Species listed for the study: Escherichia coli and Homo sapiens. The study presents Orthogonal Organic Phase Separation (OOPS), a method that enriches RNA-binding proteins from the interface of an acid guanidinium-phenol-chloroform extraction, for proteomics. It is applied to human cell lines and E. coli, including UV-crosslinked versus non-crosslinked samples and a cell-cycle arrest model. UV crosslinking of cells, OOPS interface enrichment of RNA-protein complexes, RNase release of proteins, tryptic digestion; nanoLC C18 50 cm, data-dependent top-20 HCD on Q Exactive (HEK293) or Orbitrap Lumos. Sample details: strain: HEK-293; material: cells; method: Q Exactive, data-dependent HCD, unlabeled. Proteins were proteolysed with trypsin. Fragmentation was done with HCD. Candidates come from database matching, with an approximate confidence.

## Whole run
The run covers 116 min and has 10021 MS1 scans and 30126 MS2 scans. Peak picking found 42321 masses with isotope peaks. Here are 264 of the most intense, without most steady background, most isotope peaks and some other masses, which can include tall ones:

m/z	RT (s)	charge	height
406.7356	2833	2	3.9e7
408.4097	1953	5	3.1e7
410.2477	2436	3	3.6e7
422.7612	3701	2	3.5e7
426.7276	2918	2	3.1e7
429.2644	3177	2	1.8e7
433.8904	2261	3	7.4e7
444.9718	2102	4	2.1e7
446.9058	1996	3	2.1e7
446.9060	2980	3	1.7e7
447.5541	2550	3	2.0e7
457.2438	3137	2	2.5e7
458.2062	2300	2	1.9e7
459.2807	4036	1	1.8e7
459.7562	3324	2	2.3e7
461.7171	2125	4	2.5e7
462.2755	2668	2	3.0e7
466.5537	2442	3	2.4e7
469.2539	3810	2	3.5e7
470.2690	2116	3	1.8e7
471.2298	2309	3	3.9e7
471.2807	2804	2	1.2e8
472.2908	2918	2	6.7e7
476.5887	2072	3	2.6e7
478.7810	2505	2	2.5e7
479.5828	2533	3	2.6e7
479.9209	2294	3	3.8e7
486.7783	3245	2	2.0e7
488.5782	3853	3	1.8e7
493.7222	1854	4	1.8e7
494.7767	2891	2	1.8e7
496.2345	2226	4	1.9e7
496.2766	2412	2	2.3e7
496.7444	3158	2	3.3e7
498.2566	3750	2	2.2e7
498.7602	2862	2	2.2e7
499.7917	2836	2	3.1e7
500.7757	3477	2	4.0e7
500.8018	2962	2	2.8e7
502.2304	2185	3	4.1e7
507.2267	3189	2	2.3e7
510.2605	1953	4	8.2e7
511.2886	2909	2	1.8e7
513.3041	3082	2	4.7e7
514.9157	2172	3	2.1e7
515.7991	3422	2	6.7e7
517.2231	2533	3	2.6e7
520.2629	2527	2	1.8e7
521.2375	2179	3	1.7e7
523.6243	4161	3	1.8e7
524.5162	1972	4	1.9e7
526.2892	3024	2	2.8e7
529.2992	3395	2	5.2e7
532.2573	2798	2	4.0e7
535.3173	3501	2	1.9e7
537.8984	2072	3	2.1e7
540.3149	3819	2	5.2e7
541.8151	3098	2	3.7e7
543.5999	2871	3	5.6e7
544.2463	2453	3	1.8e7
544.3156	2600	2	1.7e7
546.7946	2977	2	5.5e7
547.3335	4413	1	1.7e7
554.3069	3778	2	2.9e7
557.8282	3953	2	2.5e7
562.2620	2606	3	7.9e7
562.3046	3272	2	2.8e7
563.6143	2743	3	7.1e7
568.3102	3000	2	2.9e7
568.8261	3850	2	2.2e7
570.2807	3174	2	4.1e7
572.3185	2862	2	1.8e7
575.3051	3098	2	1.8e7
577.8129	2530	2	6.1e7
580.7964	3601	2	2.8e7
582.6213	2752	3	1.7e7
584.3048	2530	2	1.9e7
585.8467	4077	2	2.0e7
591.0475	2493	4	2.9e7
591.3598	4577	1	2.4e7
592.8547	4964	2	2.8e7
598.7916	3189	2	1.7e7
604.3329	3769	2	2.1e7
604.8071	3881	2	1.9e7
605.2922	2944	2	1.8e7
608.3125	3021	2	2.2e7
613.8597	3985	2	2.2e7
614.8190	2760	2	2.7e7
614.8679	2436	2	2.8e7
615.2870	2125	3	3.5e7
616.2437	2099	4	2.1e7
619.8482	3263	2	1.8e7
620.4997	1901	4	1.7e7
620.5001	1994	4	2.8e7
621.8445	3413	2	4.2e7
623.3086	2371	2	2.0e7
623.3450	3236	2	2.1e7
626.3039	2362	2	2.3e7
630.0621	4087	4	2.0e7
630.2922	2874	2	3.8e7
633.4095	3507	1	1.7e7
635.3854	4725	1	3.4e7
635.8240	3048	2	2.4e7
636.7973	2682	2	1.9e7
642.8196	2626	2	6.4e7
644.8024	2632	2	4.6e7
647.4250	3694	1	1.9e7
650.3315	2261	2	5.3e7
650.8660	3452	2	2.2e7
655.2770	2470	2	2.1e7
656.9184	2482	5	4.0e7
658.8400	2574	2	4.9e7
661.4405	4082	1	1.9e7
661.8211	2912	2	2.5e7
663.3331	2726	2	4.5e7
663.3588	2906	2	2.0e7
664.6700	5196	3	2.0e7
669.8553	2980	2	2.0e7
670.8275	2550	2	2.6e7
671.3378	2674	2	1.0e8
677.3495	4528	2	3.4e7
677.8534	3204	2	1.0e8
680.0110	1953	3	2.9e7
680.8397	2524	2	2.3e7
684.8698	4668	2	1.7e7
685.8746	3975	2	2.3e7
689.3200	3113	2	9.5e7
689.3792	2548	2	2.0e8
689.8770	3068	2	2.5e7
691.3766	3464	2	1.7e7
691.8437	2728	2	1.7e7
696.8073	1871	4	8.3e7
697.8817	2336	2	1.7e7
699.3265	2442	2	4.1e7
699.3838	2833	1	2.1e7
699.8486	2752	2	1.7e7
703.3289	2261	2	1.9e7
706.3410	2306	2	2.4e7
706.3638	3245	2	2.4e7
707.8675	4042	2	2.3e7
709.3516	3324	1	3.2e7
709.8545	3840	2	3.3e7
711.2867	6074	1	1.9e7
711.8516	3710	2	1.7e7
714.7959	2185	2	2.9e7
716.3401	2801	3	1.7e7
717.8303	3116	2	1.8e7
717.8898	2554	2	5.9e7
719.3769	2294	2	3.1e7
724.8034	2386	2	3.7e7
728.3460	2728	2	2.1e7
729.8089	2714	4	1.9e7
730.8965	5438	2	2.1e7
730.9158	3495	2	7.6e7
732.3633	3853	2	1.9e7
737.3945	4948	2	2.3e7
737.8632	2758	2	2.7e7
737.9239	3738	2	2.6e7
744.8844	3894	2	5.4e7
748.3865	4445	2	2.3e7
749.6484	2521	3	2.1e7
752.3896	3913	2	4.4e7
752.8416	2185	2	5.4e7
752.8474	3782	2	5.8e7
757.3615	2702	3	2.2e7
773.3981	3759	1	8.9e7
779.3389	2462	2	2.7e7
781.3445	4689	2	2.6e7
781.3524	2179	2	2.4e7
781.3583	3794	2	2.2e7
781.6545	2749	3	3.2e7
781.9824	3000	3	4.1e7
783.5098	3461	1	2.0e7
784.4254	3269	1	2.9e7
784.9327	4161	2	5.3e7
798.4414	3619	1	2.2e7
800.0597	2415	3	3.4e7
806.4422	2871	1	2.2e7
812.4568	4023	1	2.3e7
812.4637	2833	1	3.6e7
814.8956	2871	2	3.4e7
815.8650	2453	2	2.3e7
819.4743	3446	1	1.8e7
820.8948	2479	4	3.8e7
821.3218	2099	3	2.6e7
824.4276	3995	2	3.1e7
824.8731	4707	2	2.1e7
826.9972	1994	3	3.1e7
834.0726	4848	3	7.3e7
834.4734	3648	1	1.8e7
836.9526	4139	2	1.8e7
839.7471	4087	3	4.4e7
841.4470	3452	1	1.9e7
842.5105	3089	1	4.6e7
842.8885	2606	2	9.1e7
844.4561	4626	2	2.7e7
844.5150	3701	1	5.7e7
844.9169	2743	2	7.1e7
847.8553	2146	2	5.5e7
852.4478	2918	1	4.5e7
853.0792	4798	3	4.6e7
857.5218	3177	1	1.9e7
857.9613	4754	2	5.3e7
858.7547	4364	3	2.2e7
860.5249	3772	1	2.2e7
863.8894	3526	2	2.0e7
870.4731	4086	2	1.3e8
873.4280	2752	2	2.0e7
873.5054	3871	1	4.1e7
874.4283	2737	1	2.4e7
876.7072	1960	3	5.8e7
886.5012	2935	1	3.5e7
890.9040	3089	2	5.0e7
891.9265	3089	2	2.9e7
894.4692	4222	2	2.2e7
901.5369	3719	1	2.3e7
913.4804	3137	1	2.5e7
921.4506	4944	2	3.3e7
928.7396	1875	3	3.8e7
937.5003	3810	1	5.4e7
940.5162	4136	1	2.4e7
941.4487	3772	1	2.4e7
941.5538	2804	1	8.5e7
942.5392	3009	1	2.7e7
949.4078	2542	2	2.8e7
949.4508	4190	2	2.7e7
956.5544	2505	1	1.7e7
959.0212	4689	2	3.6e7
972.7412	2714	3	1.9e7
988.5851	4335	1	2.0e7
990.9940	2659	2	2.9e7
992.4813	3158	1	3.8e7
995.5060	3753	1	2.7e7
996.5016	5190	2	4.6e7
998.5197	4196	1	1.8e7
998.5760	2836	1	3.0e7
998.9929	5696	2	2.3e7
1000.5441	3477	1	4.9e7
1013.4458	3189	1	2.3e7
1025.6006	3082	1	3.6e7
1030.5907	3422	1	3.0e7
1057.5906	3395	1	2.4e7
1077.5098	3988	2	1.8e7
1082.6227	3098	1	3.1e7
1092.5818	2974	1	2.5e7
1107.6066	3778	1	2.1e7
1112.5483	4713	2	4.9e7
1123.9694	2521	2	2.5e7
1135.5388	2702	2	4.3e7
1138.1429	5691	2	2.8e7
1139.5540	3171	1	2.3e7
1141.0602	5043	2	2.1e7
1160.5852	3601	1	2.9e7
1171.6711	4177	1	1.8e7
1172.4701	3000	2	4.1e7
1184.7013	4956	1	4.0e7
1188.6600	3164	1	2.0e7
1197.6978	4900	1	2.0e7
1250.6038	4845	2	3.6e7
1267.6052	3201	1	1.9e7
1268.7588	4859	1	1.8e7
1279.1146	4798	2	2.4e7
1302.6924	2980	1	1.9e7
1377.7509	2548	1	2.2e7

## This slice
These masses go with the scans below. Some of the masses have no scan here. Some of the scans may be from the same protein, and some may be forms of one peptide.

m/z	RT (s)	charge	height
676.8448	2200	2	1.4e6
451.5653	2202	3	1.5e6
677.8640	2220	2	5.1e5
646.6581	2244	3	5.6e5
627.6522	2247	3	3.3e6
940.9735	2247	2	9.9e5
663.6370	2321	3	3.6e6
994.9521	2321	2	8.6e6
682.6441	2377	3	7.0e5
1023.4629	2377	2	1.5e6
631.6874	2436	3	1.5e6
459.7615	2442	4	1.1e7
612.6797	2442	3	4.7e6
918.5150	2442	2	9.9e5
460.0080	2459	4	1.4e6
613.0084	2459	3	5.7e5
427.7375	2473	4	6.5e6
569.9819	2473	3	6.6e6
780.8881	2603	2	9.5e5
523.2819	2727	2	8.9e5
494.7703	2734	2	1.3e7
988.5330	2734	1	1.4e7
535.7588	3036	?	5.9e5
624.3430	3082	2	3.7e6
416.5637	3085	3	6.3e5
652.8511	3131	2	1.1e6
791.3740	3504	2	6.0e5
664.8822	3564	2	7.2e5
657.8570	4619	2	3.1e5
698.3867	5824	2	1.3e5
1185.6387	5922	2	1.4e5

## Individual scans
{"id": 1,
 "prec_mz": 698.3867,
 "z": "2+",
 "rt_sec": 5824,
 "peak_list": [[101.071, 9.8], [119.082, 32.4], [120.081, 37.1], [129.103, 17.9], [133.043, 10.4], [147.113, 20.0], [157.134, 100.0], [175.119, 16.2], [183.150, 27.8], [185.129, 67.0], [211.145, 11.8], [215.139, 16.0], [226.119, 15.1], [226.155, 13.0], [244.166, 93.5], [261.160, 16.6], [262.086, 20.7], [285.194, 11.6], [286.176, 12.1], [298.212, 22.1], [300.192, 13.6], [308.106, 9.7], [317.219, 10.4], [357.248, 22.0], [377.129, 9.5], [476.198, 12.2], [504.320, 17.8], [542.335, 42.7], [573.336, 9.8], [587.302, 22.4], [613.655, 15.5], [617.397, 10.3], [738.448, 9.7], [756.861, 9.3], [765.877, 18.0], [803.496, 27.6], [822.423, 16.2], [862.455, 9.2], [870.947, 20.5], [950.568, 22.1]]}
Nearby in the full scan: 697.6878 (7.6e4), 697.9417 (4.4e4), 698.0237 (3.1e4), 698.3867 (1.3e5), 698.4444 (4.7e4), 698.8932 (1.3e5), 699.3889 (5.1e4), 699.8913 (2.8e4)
Identified fragments:
m/z 120.081: imm(F)
m/z 129.103: y1-H2O
m/z 133.043: imm(C(cam))
m/z 147.113: y1
m/z 157.134: a2
m/z 183.150: internal LP-CO
m/z 185.129: b2
m/z 211.145: internal LP
m/z 215.139: internal LT
m/z 226.155: y2-H2O
m/z 244.166: y2
m/z 261.160: internal LF
m/z 262.086: internal TC[Carbamidomethyl]
m/z 286.176: b3
m/z 300.192: internal SVL
m/z 308.106: internal C[Carbamidomethyl]F
m/z 357.248: y3
m/z 504.320: y4
m/z 617.397: y5
m/z 803.496: y7
m/z 950.568: y8
First choice: ALTC[Carbamidomethyl]FSVLFLPK
Match confidence: 99%
Other contenders: none

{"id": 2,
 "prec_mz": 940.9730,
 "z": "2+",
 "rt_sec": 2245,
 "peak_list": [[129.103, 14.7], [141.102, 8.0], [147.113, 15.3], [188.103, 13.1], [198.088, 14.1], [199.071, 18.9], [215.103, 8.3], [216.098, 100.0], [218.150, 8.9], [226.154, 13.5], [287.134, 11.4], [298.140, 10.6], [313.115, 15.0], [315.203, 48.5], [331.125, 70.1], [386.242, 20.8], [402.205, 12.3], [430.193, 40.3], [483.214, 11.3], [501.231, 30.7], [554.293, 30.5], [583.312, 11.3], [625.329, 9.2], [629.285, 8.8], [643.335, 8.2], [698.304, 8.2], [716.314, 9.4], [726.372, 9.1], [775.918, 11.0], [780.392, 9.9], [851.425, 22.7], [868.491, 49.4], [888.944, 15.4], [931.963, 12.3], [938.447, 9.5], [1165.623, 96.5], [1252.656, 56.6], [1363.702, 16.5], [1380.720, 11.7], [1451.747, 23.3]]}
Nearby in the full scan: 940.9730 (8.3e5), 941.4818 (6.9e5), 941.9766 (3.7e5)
Identified fragments:
m/z 129.103: y1-H2O
m/z 147.113: y1
m/z 188.103: a2
m/z 198.088: b2-H2O
m/z 199.071: b2-NH3
m/z 215.103: internal DV
m/z 216.098: b2
m/z 218.150: y2
m/z 226.154: internal PK
m/z 287.134: internal AQS
m/z 298.140: internal PEA
m/z 313.115: b3-H2O
m/z 315.203: y3
m/z 331.125: b3
m/z 386.242: y4
m/z 430.193: b4
m/z 501.231: b5
m/z 554.293: internal PKQEA
m/z 583.312: y11++
m/z 625.329: y6-H2O
m/z 629.285: b6
m/z 643.335: y6
m/z 698.304: b7-H2O
m/z 716.314: b7
m/z 726.372: y14++
m/z 775.918: y15++
m/z 868.491: y8
m/z 931.963: prec-H2O++
m/z 1165.623: y11
m/z 1252.656: y12
m/z 1380.720: y13
m/z 1451.747: y14
First choice: NTDVAQSPEAPKQEAPAK
Match confidence: 99%
Other contenders: none

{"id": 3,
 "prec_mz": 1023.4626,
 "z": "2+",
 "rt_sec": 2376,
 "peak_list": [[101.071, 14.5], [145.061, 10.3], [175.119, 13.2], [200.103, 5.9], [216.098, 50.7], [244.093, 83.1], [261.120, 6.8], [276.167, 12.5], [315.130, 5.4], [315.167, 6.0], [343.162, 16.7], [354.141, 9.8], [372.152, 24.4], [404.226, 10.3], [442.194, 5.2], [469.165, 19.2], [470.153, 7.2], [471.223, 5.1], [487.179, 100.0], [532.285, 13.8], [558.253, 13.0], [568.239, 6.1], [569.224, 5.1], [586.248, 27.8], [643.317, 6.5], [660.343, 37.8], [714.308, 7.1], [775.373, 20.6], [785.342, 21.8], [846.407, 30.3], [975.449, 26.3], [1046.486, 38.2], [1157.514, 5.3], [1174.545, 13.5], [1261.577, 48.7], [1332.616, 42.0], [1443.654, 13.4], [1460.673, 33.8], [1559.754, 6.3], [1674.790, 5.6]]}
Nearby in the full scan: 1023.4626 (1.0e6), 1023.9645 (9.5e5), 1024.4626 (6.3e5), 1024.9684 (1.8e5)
Identified fragments:
m/z 101.071: imm(Q)
m/z 145.061: a1
m/z 175.119: y1
m/z 200.103: internal AQ
m/z 216.098: a2
m/z 244.093: b2
m/z 276.167: y2
m/z 315.130: internal AQD
m/z 343.162: internal QDV
m/z 354.141: b3-H2O
m/z 372.152: b3
m/z 404.226: y3
m/z 469.165: b4-H2O
m/z 470.153: b4-NH3
m/z 471.223: internal QDVQ
m/z 487.179: b4
m/z 532.285: y4
m/z 558.253: a5
m/z 568.239: b5-H2O
m/z 569.224: b5-NH3
m/z 586.248: b5
m/z 643.317: y5-NH3
m/z 660.343: y5
m/z 714.308: b6
m/z 775.373: y6
m/z 785.342: b7
m/z 846.407: y7
m/z 975.449: y8
m/z 1046.486: y9
m/z 1157.514: y10-NH3
m/z 1174.545: y10
m/z 1261.577: y11
m/z 1332.616: y12
m/z 1443.654: y13-NH3
m/z 1460.673: y13
m/z 1559.754: y14
First choice: [Carbamidomethyl]-DAQDVQASQAEADQQQTR
Match confidence: 35%
Other contenders: D[Carbamidomethyl]AQDVQASQAEADQQQTR (25%); something unlisted (40%)
Same sequence; the site is what is uncertain.

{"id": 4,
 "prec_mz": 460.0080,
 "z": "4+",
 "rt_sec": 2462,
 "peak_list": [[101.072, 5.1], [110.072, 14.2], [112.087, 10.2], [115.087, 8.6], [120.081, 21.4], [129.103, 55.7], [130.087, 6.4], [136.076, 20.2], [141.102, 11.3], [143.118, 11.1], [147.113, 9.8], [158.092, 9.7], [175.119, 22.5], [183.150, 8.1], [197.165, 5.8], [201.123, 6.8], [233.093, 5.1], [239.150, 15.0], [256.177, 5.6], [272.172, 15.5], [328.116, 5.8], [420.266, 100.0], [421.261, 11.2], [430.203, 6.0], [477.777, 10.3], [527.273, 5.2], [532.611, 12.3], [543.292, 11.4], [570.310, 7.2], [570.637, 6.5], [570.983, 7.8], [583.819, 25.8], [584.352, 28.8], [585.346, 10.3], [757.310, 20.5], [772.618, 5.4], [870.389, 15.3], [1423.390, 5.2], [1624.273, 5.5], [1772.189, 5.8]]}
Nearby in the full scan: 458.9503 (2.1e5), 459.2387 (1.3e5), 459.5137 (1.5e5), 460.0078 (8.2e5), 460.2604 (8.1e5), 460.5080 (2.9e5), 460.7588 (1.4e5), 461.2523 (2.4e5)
Identified fragments:
m/z 101.072: imm(Q)
m/z 112.087: imm(R-NH3)
m/z 158.092: y1-NH3
m/z 175.119: y1
m/z 328.116: internal DPN[Deamidated]
m/z 420.266: y7++
m/z 430.203: internal TGRD
m/z 477.777: y8++
m/z 532.611: y14+++
m/z 570.310: y15+++
m/z 583.819: y10++
m/z 584.352: y5
First choice: KLTGRDPN[Deamidated]DVRPIQAR
Match confidence: 85%
Other contenders: something unlisted (15%)

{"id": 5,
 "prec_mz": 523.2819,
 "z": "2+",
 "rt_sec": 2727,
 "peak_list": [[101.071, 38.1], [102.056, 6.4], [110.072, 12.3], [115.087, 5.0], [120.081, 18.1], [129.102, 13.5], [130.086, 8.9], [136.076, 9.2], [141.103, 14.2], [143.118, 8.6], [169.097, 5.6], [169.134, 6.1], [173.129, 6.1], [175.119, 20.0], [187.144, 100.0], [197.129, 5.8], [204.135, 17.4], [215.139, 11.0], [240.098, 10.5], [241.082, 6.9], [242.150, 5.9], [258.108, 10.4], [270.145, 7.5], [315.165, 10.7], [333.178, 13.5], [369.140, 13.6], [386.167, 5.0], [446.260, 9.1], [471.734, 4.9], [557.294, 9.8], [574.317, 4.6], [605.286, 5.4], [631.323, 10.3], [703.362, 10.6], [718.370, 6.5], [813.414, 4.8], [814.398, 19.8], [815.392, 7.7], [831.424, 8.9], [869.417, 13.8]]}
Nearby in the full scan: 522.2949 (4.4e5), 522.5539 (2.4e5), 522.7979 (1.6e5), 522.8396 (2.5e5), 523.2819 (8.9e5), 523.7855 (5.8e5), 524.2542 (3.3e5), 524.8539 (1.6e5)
Identified fragments:
m/z 101.071: imm(Q)
m/z 102.056: imm(E)
m/z 129.102: y1-H2O
m/z 130.086: y1-NH3
m/z 187.144: a2
m/z 197.129: b2-H2O
m/z 215.139: b2
m/z 240.098: internal QE-H2O
m/z 242.150: internal LQ
m/z 258.108: internal QE
m/z 315.165: y2-H2O
m/z 333.178: y2
m/z 386.167: internal QEQ
m/z 446.260: y3
m/z 557.294: y4-NH3
m/z 574.317: y4
m/z 703.362: y5
m/z 813.414: y6-H2O
m/z 814.398: y6-NH3
m/z 831.424: y6
First choice: TLQEQLE[Carbamidomethyl]K
Match confidence: 70%
Other contenders: TLQEQLEK[Carbamidomethyl] (5%); something unlisted (25%)
Same sequence; the site is what is uncertain.

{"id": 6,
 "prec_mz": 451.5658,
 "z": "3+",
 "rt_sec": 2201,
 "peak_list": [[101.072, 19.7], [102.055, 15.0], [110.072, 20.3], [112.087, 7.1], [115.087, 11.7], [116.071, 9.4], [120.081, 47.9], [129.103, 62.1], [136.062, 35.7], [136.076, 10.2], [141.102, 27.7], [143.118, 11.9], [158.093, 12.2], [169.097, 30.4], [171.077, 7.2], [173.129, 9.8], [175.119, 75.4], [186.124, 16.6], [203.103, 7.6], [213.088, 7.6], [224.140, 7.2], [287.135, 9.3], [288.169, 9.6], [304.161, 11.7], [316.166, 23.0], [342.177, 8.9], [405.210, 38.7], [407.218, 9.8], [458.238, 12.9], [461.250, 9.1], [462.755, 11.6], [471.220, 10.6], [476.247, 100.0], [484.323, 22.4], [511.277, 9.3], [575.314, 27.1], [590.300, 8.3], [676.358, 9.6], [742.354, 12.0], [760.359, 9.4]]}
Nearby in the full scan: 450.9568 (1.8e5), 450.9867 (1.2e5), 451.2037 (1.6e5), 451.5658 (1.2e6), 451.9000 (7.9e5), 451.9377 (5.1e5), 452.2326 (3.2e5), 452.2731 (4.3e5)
Identified fragments:
m/z 101.072: imm(Q)
m/z 102.055: imm(E)
m/z 112.087: imm(R-NH3)
m/z 120.081: imm(F)
m/z 158.093: y1-NH3
m/z 175.119: y1
m/z 287.135: y2-NH3
m/z 304.161: y2
m/z 316.166: b2-NH3
m/z 405.210: y3
m/z 458.238: y4-H2O
m/z 461.250: b3
m/z 476.247: y4
m/z 575.314: y5
m/z 590.300: b4
m/z 676.358: y6
m/z 760.359: b6-H2O
First choice: [Carbamidomethyl]-FKQESTVATER
Match confidence: 60%
Other contenders: FK[Carbamidomethyl]QESTVATER (10%); something unlisted (30%)
Same sequence; the site is what is uncertain.

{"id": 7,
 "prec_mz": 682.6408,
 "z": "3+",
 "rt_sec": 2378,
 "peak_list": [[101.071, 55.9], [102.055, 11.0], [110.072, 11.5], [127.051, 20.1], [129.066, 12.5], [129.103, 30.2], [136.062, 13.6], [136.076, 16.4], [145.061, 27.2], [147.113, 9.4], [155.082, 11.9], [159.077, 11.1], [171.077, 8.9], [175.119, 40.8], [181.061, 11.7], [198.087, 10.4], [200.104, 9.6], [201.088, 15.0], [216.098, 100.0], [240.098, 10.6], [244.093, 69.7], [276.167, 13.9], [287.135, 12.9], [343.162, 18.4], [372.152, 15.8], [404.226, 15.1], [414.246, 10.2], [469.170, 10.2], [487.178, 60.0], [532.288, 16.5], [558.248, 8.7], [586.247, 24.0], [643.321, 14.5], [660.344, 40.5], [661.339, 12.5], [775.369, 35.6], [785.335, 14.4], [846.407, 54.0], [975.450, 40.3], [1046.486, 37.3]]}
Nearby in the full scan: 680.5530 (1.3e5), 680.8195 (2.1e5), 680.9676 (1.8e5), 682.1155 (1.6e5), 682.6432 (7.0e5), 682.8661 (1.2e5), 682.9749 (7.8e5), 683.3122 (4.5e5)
Identified fragments:
m/z 101.071: imm(Q)
m/z 102.055: imm(E)
m/z 145.061: a1
m/z 159.077: internal AS
m/z 175.119: y1
m/z 200.104: internal AQ
m/z 201.088: internal AE
m/z 216.098: a2
m/z 244.093: b2
m/z 276.167: y2
m/z 287.135: internal QAS
m/z 343.162: internal QDV
m/z 372.152: b3
m/z 404.226: y3
m/z 469.170: b4-H2O
m/z 487.178: b4
m/z 532.288: y4
m/z 586.247: b5
m/z 643.321: y5-NH3
m/z 660.344: y5
m/z 775.369: y6
m/z 846.407: y7
m/z 975.450: y8
m/z 1046.486: y9
First choice: [Carbamidomethyl]-DAQDVQASQAEADQQQTR
Match confidence: 65%
Other contenders: D[Carbamidomethyl]AQDVQASQAEADQQQTR (5%); something unlisted (30%)
Same sequence; the site is what is uncertain.

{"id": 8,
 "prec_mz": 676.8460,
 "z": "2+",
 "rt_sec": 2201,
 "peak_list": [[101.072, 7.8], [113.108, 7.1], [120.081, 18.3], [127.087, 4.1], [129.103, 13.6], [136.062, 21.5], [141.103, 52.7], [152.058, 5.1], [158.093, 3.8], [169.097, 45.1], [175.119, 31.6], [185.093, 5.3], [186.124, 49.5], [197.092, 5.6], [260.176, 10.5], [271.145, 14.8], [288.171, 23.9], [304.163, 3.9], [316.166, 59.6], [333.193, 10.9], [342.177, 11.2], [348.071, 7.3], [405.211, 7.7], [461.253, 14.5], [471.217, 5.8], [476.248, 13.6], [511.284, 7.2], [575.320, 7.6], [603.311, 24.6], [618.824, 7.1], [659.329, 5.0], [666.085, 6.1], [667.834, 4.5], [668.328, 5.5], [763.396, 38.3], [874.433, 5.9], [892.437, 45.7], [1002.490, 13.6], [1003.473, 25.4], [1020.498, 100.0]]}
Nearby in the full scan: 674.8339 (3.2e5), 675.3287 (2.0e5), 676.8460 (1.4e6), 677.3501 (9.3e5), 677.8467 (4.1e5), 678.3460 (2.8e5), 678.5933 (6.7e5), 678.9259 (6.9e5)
Identified fragments:
m/z 101.072: imm(Q)
m/z 120.081: imm(F)
m/z 158.093: y1-NH3
m/z 175.119: y1
m/z 304.163: y2
m/z 316.166: b2-NH3
m/z 333.193: b2
m/z 405.211: y3
m/z 461.253: b3
m/z 476.248: y4
m/z 575.320: y5
m/z 603.311: y10++
m/z 668.328: prec-NH3++
m/z 763.396: y7
m/z 874.433: y8-H2O
m/z 892.437: y8
m/z 1002.490: y9-H2O
m/z 1003.473: y9-NH3
m/z 1020.498: y9
First choice: FK[Carbamidomethyl]QESTVATER
Match confidence: 65%
Other contenders: [Carbamidomethyl]-FKQESTVATER (10%); something unlisted (25%)
Same sequence; the site is what is uncertain.

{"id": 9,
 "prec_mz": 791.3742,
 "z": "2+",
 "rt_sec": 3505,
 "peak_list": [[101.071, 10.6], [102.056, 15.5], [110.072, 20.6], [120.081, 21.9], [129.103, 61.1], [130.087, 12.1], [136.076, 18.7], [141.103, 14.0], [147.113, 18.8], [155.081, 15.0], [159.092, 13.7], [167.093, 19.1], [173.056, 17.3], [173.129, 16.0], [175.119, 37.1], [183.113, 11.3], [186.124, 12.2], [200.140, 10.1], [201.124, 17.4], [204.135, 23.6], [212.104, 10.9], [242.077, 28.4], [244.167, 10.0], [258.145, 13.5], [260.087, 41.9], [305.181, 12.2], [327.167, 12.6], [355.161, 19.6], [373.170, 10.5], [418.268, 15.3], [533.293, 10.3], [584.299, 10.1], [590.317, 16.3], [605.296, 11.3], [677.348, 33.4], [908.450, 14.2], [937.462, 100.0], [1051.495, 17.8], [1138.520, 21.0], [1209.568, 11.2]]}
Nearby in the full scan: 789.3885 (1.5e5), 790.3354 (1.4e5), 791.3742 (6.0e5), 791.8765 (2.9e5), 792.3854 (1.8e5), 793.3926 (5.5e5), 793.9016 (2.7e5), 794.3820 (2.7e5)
Identified fragments: nothing assigned
First choice: no confident match

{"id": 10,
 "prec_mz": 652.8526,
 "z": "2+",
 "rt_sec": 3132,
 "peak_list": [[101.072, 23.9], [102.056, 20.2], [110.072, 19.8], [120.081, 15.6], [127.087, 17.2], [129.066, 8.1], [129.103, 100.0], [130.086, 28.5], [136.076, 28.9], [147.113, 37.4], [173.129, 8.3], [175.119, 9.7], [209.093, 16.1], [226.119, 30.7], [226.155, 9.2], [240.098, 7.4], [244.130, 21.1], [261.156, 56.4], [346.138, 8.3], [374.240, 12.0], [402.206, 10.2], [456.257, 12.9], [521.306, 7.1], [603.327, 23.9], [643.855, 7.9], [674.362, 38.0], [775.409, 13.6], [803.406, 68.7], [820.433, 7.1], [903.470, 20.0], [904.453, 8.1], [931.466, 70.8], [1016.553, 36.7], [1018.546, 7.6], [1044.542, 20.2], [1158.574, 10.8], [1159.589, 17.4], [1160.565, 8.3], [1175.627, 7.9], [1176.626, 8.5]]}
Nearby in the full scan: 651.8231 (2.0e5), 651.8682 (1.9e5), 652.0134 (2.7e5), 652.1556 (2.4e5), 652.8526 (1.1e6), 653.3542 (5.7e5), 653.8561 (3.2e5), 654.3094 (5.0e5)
Identified fragments:
m/z 101.072: imm(Q)
m/z 102.056: imm(E)
m/z 120.081: imm(F)
m/z 129.103: y1-H2O
m/z 130.086: y1-NH3
m/z 147.113: y1
m/z 244.130: y2-NH3
m/z 261.156: y2
m/z 374.240: y3
m/z 402.206: b6++
m/z 456.257: b3
m/z 603.327: b4
m/z 674.362: b5
m/z 775.409: a6
m/z 803.406: b6
m/z 903.470: a7
m/z 931.466: b7
m/z 1016.553: a8
m/z 1044.542: b8
First choice: [Carbamidomethyl]-RIEFAEQINK
Match confidence: 45%
Other contenders: RIE[Carbamidomethyl]FAEQINK (20%); something unlisted (35%)
Same sequence; the site is what is uncertain.

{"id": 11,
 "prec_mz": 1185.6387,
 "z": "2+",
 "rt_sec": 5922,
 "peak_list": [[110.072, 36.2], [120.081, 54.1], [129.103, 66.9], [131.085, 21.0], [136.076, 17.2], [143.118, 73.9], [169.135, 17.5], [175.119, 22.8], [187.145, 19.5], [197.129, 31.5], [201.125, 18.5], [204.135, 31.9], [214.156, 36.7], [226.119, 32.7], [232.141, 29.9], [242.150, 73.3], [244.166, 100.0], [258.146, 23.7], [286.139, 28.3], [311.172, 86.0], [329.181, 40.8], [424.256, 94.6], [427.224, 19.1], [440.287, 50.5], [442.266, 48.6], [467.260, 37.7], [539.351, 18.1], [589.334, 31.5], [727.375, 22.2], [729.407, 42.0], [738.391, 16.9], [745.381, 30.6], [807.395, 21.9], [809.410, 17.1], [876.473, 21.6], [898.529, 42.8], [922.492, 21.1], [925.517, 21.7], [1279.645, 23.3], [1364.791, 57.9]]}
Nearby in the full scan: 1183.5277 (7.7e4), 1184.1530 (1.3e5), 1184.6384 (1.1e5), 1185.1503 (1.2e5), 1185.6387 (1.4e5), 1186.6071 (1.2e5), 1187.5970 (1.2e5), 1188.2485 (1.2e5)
Identified fragments:
m/z 129.103: y1-H2O
m/z 204.135: y2
m/z 729.407: b6
m/z 809.410: b7-NH3
First choice: KLLDQMPSLEDLKELSPDLGK isolated at M+1
Match confidence: 40%
Other contenders: TSPDAFVQIALQLAHFRDRGK (15%); something unlisted (45%)
The fragments do not clearly separate these candidates.

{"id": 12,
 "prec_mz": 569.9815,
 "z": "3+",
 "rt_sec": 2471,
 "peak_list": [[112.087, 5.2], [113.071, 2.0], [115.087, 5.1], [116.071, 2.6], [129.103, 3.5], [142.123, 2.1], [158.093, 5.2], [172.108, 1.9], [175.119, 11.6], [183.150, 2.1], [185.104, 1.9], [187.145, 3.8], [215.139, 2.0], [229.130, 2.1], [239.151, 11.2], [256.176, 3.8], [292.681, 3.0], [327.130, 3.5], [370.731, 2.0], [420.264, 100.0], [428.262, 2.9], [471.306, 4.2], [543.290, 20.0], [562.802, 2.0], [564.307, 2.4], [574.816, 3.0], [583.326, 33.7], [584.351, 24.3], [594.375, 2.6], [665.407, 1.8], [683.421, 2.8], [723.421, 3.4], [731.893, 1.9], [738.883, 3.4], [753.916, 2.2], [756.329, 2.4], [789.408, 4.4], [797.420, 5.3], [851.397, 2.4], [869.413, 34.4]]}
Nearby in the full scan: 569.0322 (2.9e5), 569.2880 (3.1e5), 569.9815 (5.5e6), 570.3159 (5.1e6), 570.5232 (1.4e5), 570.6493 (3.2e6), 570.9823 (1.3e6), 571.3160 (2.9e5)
Relative to scan 4, this peptide measures about 129.08 Da lighter. Shared peaks include that scan's y1, y5 and y7++.
Identified fragments:
m/z 112.087: imm(R-NH3)
m/z 158.093: y1-NH3
m/z 175.119: y1
m/z 187.145: a2
m/z 215.139: b2
m/z 229.130: y2-NH3
m/z 256.176: internal VR
m/z 292.681: y5++
m/z 327.130: internal DPN
m/z 370.731: y6++
m/z 420.264: y7++
m/z 428.262: b4
m/z 543.290: b5
m/z 564.307: prec-NH3+++
m/z 574.816: y10-NH3++
m/z 583.326: y10++
m/z 584.351: y5
m/z 723.421: y6-NH3
m/z 731.893: b13++
m/z 738.883: y13-NH3++
m/z 789.408: y14-NH3++
m/z 851.397: b8-H2O
m/z 869.413: b8
First choice: LTGRDPNDVRPIQAR
Match confidence: 99%
Other contenders: none

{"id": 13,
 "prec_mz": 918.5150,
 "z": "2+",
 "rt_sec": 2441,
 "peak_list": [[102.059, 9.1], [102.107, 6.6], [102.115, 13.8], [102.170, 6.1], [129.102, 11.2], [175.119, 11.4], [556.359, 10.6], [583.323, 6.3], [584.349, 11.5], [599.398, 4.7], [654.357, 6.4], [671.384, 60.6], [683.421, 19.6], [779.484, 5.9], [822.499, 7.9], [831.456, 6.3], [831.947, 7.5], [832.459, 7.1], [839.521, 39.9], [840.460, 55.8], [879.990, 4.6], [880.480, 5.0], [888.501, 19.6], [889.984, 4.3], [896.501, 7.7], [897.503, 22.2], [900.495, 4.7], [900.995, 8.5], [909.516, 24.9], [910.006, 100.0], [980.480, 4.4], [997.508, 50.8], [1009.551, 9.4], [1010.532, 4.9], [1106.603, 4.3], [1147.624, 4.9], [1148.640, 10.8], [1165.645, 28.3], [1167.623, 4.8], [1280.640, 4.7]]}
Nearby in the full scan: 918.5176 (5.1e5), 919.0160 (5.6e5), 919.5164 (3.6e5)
Compared with scan 4, this peptide measures about 0.99 Da lighter. The peaks in common include that scan's y1 and y5. Shifted by that mass, divided by the ion's charge: that scan's y10++ to 583.323.
Identified fragments:
m/z 175.119: y1
m/z 556.359: b5
m/z 583.323: y10++
m/z 584.349: y5
m/z 654.357: b6-NH3
m/z 671.384: b6
m/z 822.499: y7-NH3
m/z 831.456: b15++
m/z 839.521: y7
m/z 909.516: prec-H2O++
m/z 910.006: prec-NH3++
m/z 980.480: b9-NH3
m/z 997.508: b9
m/z 1147.624: y10-H2O
m/z 1165.645: y10
First choice: KLTGRDPNDVRPIQAR
Match confidence: 90%
Other contenders: none

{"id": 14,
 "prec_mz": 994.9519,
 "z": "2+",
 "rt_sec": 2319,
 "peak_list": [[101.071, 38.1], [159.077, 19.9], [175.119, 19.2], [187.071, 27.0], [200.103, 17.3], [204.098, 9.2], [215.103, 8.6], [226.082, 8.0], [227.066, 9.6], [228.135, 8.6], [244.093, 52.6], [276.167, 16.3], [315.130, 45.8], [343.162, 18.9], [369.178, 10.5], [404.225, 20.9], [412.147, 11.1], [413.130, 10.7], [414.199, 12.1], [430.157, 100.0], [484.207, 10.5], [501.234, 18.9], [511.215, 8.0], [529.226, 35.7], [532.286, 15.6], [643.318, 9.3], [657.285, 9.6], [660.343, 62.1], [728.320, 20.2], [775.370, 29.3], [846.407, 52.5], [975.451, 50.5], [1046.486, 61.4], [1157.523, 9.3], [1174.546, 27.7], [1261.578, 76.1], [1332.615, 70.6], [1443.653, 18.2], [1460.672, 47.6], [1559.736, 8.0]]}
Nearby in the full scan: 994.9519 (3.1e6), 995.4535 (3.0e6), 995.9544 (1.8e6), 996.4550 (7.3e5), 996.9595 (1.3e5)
Identified fragments:
m/z 101.071: imm(Q)
m/z 159.077: a2
m/z 175.119: y1
m/z 187.071: b2
m/z 200.103: internal AQ
m/z 215.103: internal DV
m/z 228.135: internal VQ
m/z 244.093: internal QD
m/z 276.167: y2
m/z 315.130: b3
m/z 343.162: internal QDV
m/z 404.225: y3
m/z 412.147: b4-H2O
m/z 413.130: b4-NH3
m/z 414.199: internal AQDV
m/z 430.157: b4
m/z 501.234: a5
m/z 511.215: b5-H2O
m/z 529.226: b5
m/z 532.286: y4
m/z 643.318: y5-NH3
m/z 657.285: b6
m/z 660.343: y5
m/z 728.320: b7
m/z 775.370: y6
m/z 846.407: y7
m/z 975.451: y8
m/z 1046.486: y9
m/z 1157.523: y10-NH3
m/z 1174.546: y10
m/z 1261.578: y11
m/z 1332.615: y12
m/z 1443.653: y13-NH3
m/z 1460.672: y13
m/z 1559.736: y14
First choice: DAQDVQASQAEADQQQTR
Match confidence: 99%
Other contenders: none

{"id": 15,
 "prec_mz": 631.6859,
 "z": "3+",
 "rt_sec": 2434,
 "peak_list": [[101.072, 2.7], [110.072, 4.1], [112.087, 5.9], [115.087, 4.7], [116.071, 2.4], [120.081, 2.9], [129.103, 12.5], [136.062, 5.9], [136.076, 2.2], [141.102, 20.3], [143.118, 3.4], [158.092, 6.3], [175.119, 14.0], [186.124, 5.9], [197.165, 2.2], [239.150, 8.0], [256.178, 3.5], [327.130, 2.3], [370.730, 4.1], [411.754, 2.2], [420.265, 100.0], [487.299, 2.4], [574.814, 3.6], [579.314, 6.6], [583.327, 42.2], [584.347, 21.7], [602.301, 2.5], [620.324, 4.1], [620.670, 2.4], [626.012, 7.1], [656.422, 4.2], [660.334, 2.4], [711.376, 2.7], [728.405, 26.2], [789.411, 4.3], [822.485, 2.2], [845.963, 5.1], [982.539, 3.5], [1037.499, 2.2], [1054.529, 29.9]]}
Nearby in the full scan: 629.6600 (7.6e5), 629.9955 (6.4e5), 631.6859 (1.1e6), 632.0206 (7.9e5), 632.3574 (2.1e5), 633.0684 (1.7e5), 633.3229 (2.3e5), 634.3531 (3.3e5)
Identified fragments:
m/z 101.072: imm(Q)
m/z 112.087: imm(R-NH3)
m/z 141.102: b2-H2O++
m/z 158.092: y1-NH3
m/z 175.119: y1
m/z 186.124: b1
m/z 256.178: internal VR
m/z 327.130: internal DPN
m/z 370.730: y6++
m/z 411.754: y7-NH3++
m/z 420.265: y7++
m/z 487.299: y4
m/z 574.814: y10-NH3++
m/z 583.327: y10++
m/z 584.347: y5
m/z 626.012: prec-NH3+++
m/z 711.376: b6-NH3
m/z 728.405: b6
m/z 789.411: y14-NH3++
m/z 1037.499: b9-NH3
m/z 1054.529: b9
First choice: [Carbamidomethyl]-KLTGRDPNDVRPIQAR
Match confidence: 20%
Other contenders: K[Carbamidomethyl]LTGRDPNDVRPIQAR (10%); something unlisted (70%)
Same sequence; the site is what is uncertain.

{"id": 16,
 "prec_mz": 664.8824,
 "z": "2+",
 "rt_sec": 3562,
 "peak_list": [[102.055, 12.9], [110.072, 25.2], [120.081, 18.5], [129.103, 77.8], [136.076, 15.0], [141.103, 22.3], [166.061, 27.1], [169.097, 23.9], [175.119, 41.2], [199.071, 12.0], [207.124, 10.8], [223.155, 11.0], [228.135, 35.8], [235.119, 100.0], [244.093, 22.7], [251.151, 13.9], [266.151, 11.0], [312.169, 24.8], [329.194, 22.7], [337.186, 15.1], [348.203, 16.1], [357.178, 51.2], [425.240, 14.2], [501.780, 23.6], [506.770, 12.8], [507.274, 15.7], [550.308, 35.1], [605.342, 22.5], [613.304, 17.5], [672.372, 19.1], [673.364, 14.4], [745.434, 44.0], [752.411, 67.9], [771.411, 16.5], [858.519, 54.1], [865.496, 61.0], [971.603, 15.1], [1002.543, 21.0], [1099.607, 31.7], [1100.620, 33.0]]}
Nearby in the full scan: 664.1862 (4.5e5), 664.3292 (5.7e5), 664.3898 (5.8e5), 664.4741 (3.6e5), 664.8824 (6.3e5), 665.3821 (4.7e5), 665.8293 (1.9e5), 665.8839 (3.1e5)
Identified fragments:
m/z 110.072: imm(H)
m/z 120.081: imm(F)
m/z 136.076: imm(Y)
m/z 175.119: y1
m/z 312.169: y3-NH3
m/z 329.194: y3
m/z 348.203: internal PHL
m/z 501.780: y8++
m/z 550.308: y9++
m/z 605.342: y5
m/z 752.411: y6
m/z 865.496: y7
m/z 1099.607: y9
m/z 1100.620: y9 M+1
First choice: TKPHLFYIPGR
Match confidence: 99%
Other contenders: none

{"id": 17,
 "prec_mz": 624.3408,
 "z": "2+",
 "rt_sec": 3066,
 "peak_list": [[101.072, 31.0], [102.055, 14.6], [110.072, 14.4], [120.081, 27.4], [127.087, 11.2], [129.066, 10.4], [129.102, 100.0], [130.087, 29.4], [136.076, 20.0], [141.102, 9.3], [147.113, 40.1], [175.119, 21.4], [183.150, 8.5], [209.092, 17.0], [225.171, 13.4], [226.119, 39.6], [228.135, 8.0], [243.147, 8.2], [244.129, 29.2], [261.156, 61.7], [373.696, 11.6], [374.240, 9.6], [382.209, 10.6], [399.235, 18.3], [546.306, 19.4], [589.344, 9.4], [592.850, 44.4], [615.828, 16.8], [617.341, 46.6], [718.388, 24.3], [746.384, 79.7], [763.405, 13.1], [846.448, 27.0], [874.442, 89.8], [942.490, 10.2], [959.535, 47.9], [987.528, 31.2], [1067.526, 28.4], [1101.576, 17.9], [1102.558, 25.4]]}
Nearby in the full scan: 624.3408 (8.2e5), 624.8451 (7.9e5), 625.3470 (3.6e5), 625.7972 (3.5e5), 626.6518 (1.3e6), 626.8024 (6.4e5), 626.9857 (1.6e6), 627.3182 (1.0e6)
Identified fragments:
m/z 101.072: imm(Q)
m/z 102.055: imm(E)
m/z 120.081: imm(F)
m/z 129.102: y1-H2O
m/z 130.087: y1-NH3
m/z 147.113: y1
m/z 228.135: internal IN
m/z 243.147: y2-H2O
m/z 244.129: y2-NH3
m/z 261.156: y2
m/z 373.696: b6++
m/z 374.240: y3
m/z 382.209: b3-NH3
m/z 399.235: b3
m/z 546.306: b4
m/z 589.344: a5
m/z 615.828: prec-NH3++
m/z 617.341: b5
m/z 718.388: a6
m/z 746.384: b6
m/z 846.448: a7
m/z 874.442: b7
m/z 959.535: a8
m/z 987.528: b8
m/z 1101.576: b9
First choice: RIEFAEQINK
Match confidence: 99%
Other contenders: none

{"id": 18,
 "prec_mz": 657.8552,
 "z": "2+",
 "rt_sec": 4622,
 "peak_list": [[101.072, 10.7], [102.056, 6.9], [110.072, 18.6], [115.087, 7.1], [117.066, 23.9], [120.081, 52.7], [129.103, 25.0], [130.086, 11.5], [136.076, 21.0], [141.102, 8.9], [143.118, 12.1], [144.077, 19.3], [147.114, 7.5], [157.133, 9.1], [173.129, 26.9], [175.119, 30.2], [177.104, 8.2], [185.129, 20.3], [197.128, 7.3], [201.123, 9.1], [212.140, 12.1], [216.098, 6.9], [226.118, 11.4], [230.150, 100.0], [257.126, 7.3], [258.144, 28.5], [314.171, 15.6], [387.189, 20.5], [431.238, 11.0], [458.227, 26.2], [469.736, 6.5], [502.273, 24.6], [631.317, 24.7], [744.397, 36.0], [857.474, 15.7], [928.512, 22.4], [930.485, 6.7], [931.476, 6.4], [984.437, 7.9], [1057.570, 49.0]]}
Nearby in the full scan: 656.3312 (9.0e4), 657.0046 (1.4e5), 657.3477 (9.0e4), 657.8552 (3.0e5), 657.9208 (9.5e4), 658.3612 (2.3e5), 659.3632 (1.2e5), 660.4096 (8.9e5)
Identified fragments:
m/z 101.072: imm(Q)
m/z 102.056: imm(E)
m/z 117.066: a1
m/z 157.133: internal AL-CO
m/z 175.119: y1
m/z 185.129: internal AL
m/z 230.150: a2
m/z 257.126: internal AGQ
m/z 258.144: b2
m/z 314.171: internal IEA
m/z 387.189: b3
m/z 431.238: y4
m/z 458.227: b4
m/z 502.273: y5
m/z 631.317: y6
m/z 744.397: y7
m/z 857.474: y8
m/z 928.512: y9
m/z 1057.570: y10
First choice: [Carbamidomethyl]-SIEALLEAGQAR
Match confidence: 65%
Other contenders: something unlisted (35%)

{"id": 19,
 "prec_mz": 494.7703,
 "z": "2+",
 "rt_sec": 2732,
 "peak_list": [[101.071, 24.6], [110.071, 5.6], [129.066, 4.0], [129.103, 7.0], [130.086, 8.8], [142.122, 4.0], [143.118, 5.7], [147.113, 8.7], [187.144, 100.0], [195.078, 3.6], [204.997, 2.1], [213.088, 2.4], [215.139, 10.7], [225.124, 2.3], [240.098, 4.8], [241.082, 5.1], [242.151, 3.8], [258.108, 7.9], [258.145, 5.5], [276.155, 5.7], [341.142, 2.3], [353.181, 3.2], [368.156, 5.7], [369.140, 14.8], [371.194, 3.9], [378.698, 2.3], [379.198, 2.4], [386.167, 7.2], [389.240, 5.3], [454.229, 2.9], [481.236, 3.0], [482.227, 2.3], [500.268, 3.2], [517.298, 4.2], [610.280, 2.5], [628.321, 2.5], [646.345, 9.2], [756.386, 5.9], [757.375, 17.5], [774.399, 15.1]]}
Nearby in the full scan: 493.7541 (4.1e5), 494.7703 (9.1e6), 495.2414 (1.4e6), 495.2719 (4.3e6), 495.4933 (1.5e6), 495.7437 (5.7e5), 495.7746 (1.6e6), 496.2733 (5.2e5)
Identified fragments:
m/z 101.071: imm(Q)
m/z 129.103: y1-H2O
m/z 130.086: y1-NH3
m/z 147.113: y1
m/z 187.144: a2
m/z 215.139: b2
m/z 240.098: internal QE-H2O
m/z 242.151: internal LQ
m/z 258.108: internal QE
m/z 258.145: y2-H2O
m/z 276.155: y2
m/z 353.181: internal LQE-H2O
m/z 368.156: internal QEQ-H2O
m/z 371.194: internal LQE
m/z 378.698: y6-H2O++
m/z 386.167: internal QEQ
m/z 389.240: y3
m/z 454.229: b4-H2O
m/z 500.268: y4-NH3
m/z 517.298: y4
m/z 646.345: y5
m/z 756.386: y6-H2O
m/z 757.375: y6-NH3
m/z 774.399: y6
First choice: TLQEQLEK
Match confidence: 99%
Other contenders: none

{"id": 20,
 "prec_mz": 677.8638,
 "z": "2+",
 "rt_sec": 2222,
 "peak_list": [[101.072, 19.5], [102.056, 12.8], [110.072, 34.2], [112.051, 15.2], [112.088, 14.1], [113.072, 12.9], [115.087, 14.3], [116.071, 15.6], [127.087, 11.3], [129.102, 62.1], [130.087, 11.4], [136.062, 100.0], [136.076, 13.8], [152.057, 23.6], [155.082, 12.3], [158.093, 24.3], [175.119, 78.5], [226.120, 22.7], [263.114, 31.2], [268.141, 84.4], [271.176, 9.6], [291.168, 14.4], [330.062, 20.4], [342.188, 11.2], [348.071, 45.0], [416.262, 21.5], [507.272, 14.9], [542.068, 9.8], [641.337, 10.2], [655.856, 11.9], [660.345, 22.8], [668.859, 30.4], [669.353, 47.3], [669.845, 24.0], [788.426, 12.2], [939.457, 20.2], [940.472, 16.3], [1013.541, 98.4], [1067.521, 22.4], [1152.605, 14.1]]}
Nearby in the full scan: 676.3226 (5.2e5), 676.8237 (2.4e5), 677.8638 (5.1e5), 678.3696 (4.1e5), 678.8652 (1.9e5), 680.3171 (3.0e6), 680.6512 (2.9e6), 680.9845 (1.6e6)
Identified fragments:
m/z 101.072: imm(Q)
m/z 102.056: imm(E)
m/z 112.088: imm(R-NH3)
m/z 158.093: a1
m/z 175.119: y1
m/z 271.176: y2-NH3
m/z 342.188: b2
m/z 416.262: y3
m/z 507.272: y9++
m/z 668.859: prec-H2O++
m/z 669.353: prec-NH3++
m/z 788.426: y7
m/z 939.457: b8
m/z 1013.541: y9
m/z 1067.521: b9
m/z 1152.605: y10-NH3
First choice: [Carbamidomethyl]-QRPQATAEQIR
Match confidence: 70%
Other contenders: something unlisted (30%)

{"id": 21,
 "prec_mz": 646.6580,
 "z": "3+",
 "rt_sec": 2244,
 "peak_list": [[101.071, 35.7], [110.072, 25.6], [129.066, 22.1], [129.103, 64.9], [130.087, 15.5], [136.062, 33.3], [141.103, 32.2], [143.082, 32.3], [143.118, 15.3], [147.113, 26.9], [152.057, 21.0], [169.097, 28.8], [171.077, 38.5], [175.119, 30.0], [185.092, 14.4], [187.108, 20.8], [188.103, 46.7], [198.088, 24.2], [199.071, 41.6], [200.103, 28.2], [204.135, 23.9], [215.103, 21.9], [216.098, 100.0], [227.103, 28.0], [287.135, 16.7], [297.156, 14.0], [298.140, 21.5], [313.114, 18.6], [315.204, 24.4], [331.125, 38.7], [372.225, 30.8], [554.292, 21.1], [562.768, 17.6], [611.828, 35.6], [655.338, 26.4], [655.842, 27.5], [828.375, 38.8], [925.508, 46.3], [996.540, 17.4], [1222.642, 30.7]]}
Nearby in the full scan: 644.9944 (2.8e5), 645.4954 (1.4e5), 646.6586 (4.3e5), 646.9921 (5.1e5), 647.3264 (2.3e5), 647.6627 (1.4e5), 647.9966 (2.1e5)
Identified fragments:
m/z 101.071: imm(Q)
m/z 129.103: y1-H2O
m/z 130.087: y1-NH3
m/z 141.103: internal AP-CO
m/z 147.113: y1
m/z 169.097: internal AP
m/z 185.092: internal SP
m/z 187.108: internal DV-CO
m/z 188.103: a2
m/z 198.088: b2-H2O
m/z 199.071: b2-NH3
m/z 200.103: internal AQ
m/z 215.103: internal DV
m/z 216.098: b2
m/z 227.103: internal PE
m/z 287.135: internal AQS
m/z 298.140: internal PEA
m/z 313.114: b3-H2O
m/z 315.204: y3
m/z 331.125: b3
m/z 554.292: y5-H2O
m/z 611.828: y11++
m/z 655.338: y12++
m/z 655.842: y12++ M+1
m/z 925.508: y8
m/z 996.540: y9
m/z 1222.642: y11
First choice: NTDVAQSPEAPKQE[Carbamidomethyl]APAK
Match confidence: 20%
Other contenders: NTDVAQSPEAPK[Carbamidomethyl]QEAPAK (15%); something unlisted (65%)
Same sequence; the site is what is uncertain.

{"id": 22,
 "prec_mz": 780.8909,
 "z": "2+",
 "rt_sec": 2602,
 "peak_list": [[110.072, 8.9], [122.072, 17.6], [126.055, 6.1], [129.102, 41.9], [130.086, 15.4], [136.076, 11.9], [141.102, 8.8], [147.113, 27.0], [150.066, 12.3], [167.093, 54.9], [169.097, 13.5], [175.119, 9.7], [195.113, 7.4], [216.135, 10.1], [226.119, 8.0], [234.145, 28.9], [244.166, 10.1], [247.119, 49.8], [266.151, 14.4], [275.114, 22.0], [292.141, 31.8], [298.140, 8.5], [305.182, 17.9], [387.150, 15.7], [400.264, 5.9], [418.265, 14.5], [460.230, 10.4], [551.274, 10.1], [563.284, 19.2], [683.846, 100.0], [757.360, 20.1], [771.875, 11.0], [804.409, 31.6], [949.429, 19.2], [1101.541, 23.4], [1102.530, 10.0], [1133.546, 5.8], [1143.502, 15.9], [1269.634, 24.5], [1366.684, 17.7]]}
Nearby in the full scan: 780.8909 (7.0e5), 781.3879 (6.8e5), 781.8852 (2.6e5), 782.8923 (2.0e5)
Identified fragments:
m/z 110.072: imm(H)
m/z 129.102: y1-H2O
m/z 130.086: y1-NH3
m/z 141.102: internal PA-CO
m/z 147.113: y1
m/z 167.093: a1
m/z 169.097: internal PA
m/z 195.113: internal PP
m/z 216.135: y2-H2O
m/z 234.145: y2
m/z 266.151: internal PPA
m/z 292.141: b2
m/z 298.140: internal PAE
m/z 305.182: y3
m/z 387.150: internal PSSD
m/z 418.265: y4
m/z 460.230: b4
m/z 551.274: y11++
m/z 563.284: internal PPAPAE
m/z 683.846: y14++
m/z 757.360: b7
m/z 771.875: prec-H2O++
m/z 804.409: y8
m/z 1101.541: y11
m/z 1143.502: b11
m/z 1269.634: y13
m/z 1366.684: y14
First choice: H[Carbamidomethyl]PPAPAEPSSDLASK
Match confidence: 65%
Other contenders: [Carbamidomethyl]-HPPAPAEPSSDLASK (25%)
Same sequence; the site is what is uncertain.

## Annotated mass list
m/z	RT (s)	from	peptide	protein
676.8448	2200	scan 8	FK[Carbamidomethyl]QESTVATER (uncertain)	PNN, if the peptide is right
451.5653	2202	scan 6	[Carbamidomethyl]-FKQESTVATER (uncertain)	PNN, if the peptide is right
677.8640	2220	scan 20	[Carbamidomethyl]-QRPQATAEQIR (uncertain)	UBAP2L, if the peptide is right
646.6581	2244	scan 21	NTDVAQSPEAPKQE[Carbamidomethyl]APAK (only a guess)	RRBP1, if the peptide is right
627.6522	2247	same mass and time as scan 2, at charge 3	NTDVAQSPEAPKQEAPAK	RRBP1
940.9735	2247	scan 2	NTDVAQSPEAPKQEAPAK	RRBP1
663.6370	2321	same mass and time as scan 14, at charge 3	DAQDVQASQAEADQQQTR	RRBP1
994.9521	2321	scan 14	DAQDVQASQAEADQQQTR	RRBP1
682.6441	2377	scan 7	[Carbamidomethyl]-DAQDVQASQAEADQQQTR (uncertain)	RRBP1, if the peptide is right
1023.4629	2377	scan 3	[Carbamidomethyl]-DAQDVQASQAEADQQQTR (only a guess)	RRBP1, if the peptide is right
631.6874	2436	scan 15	[Carbamidomethyl]-KLTGRDPNDVRPIQAR (only a guess)	PNN, if the peptide is right
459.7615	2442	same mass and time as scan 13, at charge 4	KLTGRDPNDVRPIQAR	PNN
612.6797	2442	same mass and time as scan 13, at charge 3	KLTGRDPNDVRPIQAR	PNN
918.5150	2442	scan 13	KLTGRDPNDVRPIQAR	PNN
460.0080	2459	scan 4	KLTGRDPN[Deamidated]DVRPIQAR	PNN
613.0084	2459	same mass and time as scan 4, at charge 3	KLTGRDPN[Deamidated]DVRPIQAR	PNN
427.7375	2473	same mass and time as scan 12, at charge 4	LTGRDPNDVRPIQAR	PNN
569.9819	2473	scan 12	LTGRDPNDVRPIQAR	PNN
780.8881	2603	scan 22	H[Carbamidomethyl]PPAPAEPSSDLASK (site uncertain)	RRBP1
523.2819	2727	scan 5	TLQEQLE[Carbamidomethyl]K (uncertain)	PNN, if the peptide is right
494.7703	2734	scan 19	TLQEQLEK	PNN
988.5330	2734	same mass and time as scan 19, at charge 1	TLQEQLEK	PNN
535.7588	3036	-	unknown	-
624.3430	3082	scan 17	RIEFAEQINK	PNN
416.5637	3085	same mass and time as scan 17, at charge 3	RIEFAEQINK	PNN
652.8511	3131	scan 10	[Carbamidomethyl]-RIEFAEQINK (only a guess)	PNN, if the peptide is right
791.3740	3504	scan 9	unknown	-
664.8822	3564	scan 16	TKPHLFYIPGR	PNN
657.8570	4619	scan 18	[Carbamidomethyl]-SIEALLEAGQAR (uncertain)	RRBP1, if the peptide is right
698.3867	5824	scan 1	ALTC[Carbamidomethyl]FSVLFLPK	HERC5
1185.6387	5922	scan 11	KLLDQMPSLEDLKELSPDLGK isolated at M+1 (only a guess)	HERC5, if the peptide is right

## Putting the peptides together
- Scans 2, 14 and 22: 3 peptides of Ribosome-binding protein 1 (RRBP1, Q9P2E9, Homo sapiens). These scans cover residues 609-626, 971-988 and 1099-1113 of its 1410 residues. Scans 3, 7, 18 and 21 may belong here too.
- Scans 4, 12, 13, 16, 17 and 19: 5 peptides of Pinin (PNN, Q9H307, Homo sapiens). These scans cover residues 7-14, 28-43, 237-247 and 271-280 of its 717 residues. Scans 5, 6, 8, 10 and 15 may belong here too.